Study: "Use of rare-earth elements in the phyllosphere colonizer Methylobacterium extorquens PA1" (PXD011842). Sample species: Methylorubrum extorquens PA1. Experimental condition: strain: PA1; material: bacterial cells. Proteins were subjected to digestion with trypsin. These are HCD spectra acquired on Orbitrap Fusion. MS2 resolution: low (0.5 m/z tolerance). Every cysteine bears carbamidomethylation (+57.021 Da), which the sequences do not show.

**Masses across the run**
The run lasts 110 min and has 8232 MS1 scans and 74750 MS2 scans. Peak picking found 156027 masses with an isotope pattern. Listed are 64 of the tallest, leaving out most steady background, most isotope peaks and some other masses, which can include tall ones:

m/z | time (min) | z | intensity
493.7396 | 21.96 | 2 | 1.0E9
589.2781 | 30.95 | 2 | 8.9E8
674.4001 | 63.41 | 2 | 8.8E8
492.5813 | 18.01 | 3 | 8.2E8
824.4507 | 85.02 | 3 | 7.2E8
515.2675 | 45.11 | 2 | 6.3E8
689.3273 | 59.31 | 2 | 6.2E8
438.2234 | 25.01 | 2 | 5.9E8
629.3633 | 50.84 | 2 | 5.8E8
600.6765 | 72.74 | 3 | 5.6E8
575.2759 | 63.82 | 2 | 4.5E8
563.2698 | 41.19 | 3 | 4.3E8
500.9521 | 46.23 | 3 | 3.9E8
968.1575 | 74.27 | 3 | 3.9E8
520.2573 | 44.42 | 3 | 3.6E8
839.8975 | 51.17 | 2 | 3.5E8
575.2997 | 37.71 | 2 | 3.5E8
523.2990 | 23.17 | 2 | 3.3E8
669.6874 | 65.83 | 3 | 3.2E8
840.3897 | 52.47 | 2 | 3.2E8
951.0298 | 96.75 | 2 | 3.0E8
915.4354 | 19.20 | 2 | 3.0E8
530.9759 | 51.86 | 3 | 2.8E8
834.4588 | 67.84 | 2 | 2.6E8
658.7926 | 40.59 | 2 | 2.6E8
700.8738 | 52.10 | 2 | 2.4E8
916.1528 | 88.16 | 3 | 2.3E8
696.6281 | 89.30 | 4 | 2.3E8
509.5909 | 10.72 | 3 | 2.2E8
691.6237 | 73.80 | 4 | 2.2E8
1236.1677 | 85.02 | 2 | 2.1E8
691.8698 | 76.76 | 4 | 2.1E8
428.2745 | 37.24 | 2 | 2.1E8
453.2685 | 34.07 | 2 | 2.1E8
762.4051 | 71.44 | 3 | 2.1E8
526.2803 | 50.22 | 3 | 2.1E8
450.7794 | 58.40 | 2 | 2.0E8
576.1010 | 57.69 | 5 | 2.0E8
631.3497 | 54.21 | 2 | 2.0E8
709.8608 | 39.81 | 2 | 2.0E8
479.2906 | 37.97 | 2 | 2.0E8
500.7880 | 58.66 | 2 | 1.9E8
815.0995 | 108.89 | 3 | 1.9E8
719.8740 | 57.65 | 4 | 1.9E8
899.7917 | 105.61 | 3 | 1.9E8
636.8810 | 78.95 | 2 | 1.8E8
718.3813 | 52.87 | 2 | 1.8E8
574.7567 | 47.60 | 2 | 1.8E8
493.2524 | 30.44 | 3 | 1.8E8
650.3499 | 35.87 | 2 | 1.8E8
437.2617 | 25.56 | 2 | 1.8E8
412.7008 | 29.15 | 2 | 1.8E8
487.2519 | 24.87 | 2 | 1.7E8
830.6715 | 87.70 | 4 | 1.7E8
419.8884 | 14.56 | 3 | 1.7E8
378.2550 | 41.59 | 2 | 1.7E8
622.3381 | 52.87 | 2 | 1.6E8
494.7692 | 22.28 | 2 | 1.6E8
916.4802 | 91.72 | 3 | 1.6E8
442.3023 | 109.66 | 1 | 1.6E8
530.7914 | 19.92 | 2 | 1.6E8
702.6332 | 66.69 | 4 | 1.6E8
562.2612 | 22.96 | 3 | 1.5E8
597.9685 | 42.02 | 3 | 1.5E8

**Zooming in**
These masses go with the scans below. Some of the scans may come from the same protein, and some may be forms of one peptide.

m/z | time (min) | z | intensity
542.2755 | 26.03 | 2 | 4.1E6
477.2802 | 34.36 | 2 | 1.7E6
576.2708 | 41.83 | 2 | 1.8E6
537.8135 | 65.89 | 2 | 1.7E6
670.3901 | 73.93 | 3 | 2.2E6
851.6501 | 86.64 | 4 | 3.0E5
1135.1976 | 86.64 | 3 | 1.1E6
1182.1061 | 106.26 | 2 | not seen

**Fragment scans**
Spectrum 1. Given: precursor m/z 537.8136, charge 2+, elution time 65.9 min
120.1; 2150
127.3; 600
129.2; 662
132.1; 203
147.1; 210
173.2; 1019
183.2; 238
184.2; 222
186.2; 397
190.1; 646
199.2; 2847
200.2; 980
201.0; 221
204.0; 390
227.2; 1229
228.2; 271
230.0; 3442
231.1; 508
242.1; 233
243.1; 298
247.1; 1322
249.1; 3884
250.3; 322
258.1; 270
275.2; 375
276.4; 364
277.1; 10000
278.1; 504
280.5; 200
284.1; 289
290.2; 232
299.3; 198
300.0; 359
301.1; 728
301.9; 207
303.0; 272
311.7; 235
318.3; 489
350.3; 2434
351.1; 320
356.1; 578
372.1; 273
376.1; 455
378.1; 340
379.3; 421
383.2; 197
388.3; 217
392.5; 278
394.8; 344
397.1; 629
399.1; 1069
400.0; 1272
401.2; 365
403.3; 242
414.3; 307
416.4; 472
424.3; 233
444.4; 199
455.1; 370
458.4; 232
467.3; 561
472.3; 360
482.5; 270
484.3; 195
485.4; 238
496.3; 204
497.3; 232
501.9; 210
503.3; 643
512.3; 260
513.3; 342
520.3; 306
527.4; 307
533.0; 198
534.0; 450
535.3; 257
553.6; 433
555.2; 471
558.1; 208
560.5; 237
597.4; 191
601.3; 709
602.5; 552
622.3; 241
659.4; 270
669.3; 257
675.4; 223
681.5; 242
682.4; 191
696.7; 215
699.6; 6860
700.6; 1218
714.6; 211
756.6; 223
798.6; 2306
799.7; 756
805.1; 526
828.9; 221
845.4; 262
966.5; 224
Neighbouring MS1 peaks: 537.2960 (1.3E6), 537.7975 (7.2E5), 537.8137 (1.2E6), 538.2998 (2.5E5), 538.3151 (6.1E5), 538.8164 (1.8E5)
Fragment assignments: b2 277.1 | y7 699.6 | a2 249.1 | y7^2 350.3 | y8 798.6 | y8^2 400.0 | y7 isotope 700.6 | y8 isotope 799.7 | y5 503.3 | y4 416.4 | b3 376.1 | b6 659.4 | y7-H2O 681.5 | y5-H2O 485.4 | y1 147.1
First choice: FEVPVSIGVK
ID confidence: 99%

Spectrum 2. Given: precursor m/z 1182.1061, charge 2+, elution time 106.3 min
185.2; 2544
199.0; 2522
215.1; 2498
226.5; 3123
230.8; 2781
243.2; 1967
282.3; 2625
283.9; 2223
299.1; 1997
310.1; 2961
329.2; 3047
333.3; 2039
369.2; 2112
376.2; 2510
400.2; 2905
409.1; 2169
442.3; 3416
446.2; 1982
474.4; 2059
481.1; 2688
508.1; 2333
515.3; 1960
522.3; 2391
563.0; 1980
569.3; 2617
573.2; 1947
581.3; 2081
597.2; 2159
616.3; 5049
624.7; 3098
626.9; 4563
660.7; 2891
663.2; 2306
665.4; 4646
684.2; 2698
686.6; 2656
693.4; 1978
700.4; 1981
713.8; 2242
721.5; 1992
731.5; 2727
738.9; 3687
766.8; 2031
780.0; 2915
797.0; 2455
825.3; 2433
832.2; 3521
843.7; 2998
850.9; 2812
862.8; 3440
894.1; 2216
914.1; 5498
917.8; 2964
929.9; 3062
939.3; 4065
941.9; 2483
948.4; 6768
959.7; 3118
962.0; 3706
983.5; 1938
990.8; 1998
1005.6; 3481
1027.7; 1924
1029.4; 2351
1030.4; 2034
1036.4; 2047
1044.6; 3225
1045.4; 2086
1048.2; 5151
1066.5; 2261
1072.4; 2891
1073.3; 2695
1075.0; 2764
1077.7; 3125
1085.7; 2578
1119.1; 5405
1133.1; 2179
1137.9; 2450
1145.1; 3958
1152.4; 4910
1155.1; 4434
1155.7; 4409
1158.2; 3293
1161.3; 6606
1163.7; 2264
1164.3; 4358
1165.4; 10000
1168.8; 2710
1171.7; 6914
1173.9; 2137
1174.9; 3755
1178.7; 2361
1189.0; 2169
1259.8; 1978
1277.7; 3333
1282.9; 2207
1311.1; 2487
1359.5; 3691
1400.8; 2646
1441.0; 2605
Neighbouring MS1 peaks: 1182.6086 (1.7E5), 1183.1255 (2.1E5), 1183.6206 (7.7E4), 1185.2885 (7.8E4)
Fragment assignments: nothing assigned
First choice: no reliable match

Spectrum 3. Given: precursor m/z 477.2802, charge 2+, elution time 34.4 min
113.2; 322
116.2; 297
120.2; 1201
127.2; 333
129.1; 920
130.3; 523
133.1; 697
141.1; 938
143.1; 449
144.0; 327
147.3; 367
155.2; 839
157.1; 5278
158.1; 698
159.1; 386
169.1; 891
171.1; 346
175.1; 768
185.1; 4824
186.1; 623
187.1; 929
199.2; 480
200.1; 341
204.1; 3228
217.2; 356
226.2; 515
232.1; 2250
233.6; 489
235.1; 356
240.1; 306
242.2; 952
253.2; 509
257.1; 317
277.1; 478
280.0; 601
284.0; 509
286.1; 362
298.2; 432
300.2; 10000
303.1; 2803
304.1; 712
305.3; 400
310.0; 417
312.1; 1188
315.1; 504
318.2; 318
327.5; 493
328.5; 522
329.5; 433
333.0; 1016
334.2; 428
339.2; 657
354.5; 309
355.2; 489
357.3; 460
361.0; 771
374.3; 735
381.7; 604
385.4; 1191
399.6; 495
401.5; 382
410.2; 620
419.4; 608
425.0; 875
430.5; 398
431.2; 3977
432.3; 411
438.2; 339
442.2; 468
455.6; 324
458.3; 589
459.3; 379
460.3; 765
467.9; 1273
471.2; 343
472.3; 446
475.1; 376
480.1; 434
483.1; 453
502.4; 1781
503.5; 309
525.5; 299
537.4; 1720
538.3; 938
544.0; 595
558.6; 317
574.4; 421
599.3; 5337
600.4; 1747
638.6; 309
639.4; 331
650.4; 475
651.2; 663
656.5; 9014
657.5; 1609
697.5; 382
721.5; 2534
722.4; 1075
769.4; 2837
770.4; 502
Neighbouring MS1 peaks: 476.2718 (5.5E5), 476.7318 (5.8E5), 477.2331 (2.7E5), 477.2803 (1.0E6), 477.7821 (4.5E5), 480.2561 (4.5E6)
Fragment assignments: y7^2 300.2 | y8 656.5 | y7 599.3 | a2 or y1-H2O 157.1 | b2 185.1 | y5 431.2 | y9 769.4 | y3 303.1 | y2 232.1 | y7 isotope 600.4 | y8 isotope 657.5 | y9^2 385.4 | y1 175.1 | y9 isotope 770.4 | b4 355.2 | b3 298.2 | y5 isotope 432.3
First choice: ALLGPAGAAGR
ID confidence: 99%

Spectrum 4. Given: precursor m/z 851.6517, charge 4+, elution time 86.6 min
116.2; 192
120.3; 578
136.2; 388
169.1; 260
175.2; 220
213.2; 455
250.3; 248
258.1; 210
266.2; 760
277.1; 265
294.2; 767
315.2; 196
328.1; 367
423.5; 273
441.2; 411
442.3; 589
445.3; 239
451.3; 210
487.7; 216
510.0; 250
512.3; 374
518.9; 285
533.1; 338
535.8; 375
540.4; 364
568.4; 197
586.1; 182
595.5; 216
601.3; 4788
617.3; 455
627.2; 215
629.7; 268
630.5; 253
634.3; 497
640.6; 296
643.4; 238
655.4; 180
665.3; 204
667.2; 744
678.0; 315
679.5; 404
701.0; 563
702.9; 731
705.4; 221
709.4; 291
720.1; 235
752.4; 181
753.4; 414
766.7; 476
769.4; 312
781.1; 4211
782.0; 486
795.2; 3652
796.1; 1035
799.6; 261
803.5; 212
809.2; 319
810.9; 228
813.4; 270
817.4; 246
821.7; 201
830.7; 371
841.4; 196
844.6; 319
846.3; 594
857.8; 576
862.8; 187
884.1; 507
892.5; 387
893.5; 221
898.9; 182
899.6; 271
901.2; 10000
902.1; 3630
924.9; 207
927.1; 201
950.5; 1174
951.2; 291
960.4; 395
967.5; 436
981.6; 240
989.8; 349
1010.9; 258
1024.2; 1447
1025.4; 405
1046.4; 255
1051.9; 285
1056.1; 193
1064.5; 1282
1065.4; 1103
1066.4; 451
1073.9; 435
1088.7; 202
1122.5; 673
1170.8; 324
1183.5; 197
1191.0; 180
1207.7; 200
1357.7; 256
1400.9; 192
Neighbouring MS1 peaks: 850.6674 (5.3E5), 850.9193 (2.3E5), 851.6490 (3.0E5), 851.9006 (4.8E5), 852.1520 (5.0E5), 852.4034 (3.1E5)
Fragment assignments: y19^2 901.2 | y19^3 601.3 | y24^3 781.1 | y17^2 795.2 | y21^2 1024.2 | b9 1064.5 | y20^2 950.5 | b9 isotope 1065.4 | Y immonium 136.2 | y24^2 1170.8 | b12 1357.7 | b9-H2O 1046.4 | y3 445.3 | y1 175.2 | b3 315.2
First choice: AQDPDDVYCPPVFVPDGGAAVQAFAGAAGDNRR
ID confidence: 90%

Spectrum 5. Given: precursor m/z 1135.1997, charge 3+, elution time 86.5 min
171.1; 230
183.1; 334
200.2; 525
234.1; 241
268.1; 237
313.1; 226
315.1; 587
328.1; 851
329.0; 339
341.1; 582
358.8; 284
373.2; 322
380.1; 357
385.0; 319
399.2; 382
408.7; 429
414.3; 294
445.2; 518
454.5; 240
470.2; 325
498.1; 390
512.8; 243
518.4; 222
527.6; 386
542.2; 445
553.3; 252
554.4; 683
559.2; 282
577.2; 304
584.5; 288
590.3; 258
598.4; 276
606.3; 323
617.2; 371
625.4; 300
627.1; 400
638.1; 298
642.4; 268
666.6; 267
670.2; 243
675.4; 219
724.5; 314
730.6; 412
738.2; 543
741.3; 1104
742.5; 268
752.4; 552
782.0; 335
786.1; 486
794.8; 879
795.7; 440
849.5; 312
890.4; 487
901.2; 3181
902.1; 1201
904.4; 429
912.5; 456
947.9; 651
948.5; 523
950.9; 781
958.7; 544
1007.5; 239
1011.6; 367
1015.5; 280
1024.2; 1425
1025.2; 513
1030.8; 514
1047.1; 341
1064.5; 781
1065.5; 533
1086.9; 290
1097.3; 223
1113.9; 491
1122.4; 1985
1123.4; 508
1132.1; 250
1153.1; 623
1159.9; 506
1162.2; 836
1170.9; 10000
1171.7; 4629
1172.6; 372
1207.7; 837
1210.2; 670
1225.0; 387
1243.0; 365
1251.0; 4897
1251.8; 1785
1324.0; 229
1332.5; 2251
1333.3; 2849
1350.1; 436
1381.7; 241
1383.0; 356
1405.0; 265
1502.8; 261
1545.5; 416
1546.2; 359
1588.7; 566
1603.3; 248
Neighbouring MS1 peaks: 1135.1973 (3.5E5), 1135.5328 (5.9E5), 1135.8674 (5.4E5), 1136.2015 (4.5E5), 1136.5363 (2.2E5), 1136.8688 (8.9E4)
Same neutral mass as scan 4, in a different charge state and at about the same time. The peaks in common include that scan's b3, y3, y17^2, y19^2, y21^2 and y24^2.
Fragment assignments: y24^2 1170.9 | y25^2 1251.0 | y19^2 901.2 | y13 or y26^2 1332.5 | y23^2 1122.4 | y21^2 1024.2 | b7 741.3 | y17^2 794.8 | b3 315.1 | y17 1588.7 | y3 445.2 | y4-H2O 542.2 | b8 904.4 | y27^2 1381.7
First choice: AQDPDDVYCPPVFVPDGGAAVQAFAGAAGDNRR
ID confidence: 99%

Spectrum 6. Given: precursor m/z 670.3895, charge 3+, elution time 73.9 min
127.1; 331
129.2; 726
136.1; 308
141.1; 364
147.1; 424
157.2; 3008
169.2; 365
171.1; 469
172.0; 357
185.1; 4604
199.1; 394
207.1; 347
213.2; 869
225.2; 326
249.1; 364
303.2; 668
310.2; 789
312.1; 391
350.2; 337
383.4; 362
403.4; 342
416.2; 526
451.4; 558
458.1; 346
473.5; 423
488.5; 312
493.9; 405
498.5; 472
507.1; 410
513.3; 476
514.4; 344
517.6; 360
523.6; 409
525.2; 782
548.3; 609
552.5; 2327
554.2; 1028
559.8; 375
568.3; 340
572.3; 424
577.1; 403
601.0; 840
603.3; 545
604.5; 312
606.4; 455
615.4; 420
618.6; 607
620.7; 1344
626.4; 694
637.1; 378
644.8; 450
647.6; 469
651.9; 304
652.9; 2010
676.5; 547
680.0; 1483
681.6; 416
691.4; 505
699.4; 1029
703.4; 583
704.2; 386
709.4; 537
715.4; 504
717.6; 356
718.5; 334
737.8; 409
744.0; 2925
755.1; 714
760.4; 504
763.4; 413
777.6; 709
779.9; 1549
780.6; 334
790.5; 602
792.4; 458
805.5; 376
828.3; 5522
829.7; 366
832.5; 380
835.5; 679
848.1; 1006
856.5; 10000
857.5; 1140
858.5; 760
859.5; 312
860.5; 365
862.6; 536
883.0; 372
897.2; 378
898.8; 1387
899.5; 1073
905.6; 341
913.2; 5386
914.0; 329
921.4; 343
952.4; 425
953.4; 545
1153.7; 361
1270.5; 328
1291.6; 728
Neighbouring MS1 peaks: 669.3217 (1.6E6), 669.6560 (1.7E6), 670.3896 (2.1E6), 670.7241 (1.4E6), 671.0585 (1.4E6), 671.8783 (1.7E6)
Relative to scan 1, the neutral mass is about 934.53 Da heavier. Shared peaks include that scan's y1, y4 and y7.
Fragment assignments: y18^2 856.5 | y17^2 828.3 | y19^2 913.2 | b2 185.1 | a2 157.2 | y15^2 744.0 | y17^3 or a7 552.5 | y16^2 779.9 | y13^2 680.0 | y7 699.4 | y3 303.2 | y4 416.2 | y14^2 715.4 | y1 147.1
First choice: ALLGPAGAAGRFEVPVSIGVK
ID confidence: 99%

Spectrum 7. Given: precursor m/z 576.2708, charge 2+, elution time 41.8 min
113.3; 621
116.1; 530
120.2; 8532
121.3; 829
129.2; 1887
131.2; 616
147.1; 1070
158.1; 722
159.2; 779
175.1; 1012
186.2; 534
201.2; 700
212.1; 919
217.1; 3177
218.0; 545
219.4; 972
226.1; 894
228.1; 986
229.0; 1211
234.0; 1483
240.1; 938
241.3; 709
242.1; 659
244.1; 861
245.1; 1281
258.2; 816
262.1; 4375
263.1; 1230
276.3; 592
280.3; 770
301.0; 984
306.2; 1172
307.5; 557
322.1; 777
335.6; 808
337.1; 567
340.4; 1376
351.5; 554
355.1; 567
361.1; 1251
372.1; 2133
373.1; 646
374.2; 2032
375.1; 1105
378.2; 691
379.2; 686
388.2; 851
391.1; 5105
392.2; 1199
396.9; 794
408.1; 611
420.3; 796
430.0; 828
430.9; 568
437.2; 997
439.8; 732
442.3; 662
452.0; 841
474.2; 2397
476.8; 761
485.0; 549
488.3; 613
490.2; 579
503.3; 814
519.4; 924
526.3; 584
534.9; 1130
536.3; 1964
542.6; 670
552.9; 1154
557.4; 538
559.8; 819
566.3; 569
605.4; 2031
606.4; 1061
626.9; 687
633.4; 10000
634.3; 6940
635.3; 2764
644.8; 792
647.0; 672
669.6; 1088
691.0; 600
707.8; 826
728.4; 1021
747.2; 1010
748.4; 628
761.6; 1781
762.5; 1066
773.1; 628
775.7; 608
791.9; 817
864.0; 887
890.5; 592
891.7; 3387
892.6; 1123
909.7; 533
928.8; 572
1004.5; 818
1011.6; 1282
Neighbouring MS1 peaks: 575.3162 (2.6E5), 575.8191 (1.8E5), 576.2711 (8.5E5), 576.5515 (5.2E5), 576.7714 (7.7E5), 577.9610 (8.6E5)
Fragment assignments: y5 633.4 | b3 391.1 | b2 262.1 | b3-NH3 374.2 | y4 536.3 | b2-NH3 245.1 | b3 isotope 392.2 | y2 306.2 | y1 175.1 | y3 437.2 | b4 or y4-NH3 519.4 | b2-H2O 244.1 | y8 1004.5 | y3-NH3 420.3 | y1-NH3 158.1 | y7 890.5
First choice: FNEQPVMMR
ID confidence: 99%

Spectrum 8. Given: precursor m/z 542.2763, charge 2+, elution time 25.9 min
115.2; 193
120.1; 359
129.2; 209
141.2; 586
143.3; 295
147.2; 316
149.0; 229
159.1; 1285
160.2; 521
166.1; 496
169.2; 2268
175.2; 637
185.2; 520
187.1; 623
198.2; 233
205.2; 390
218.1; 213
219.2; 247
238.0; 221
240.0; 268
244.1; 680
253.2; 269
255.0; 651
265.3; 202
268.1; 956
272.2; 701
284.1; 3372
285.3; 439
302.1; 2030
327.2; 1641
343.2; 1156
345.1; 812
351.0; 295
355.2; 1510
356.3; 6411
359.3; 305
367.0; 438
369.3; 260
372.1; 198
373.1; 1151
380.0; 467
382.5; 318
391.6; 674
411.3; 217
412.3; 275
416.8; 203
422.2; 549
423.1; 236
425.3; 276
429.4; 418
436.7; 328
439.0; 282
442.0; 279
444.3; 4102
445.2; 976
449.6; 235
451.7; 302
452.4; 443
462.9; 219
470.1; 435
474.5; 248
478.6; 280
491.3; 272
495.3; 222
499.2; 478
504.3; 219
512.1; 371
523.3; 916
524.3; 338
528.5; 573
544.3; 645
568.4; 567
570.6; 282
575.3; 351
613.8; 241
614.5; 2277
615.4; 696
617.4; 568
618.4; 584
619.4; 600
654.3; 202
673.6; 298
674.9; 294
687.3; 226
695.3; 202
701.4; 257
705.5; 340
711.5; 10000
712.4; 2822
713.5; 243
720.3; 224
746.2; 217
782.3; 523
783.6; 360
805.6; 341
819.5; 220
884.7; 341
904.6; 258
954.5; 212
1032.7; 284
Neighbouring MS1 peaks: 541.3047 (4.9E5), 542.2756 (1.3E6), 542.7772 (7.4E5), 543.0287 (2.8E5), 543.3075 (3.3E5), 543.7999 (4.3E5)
Fragment assignments: y7 711.5 | y7^2 356.3 | y4 444.3 | b3-H2O 284.1 | y7 isotope 712.4 | y6 614.5 | b3 302.1 | b4-H2O 355.2 | a2 159.1 | y3 343.2 | b4 373.1 | y4 isotope 445.2 | b6-H2O 523.3 | a4 345.1 | y2 272.2 | y6 isotope 615.4 | y1 175.2 | b2 187.1 | b5 470.1 | b6-H2O isotope 524.3 | y10 954.5
First choice: EGDAPAVTAPR
ID confidence: 99%

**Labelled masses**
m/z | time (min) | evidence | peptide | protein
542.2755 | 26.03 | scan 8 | EGDAPAVTAPR | Uncharacterized protein (A0A2N9AYB1)
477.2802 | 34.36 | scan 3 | ALLGPAGAAGR | Uncharacterized protein (A0A2N9AYB1)
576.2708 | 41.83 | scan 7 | FNEQPVMMR | Uncharacterized protein (A0A2N9AYB1)
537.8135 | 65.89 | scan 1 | FEVPVSIGVK | Uncharacterized protein (A0A2N9AYB1)
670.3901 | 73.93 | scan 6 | ALLGPAGAAGRFEVPVSIGVK | Uncharacterized protein (A0A2N9AYB1)
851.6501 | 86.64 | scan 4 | AQDPDDVYCPPVFVPDGGAAVQAFAGAAGDNRR | Uncharacterized protein (A0A2N9AYB1)
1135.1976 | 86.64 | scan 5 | AQDPDDVYCPPVFVPDGGAAVQAFAGAAGDNRR | Uncharacterized protein (A0A2N9AYB1)
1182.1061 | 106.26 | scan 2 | unlabelled | -

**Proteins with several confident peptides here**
- Scans 1, 3, 4, 5, 6, 7 and 8: 6 peptides of Uncharacterized protein (TK0001_5750, A0A2N9AYB1, Methylorubrum extorquens). These scans cover residues 35-78 and 110-139 of its 210 residues.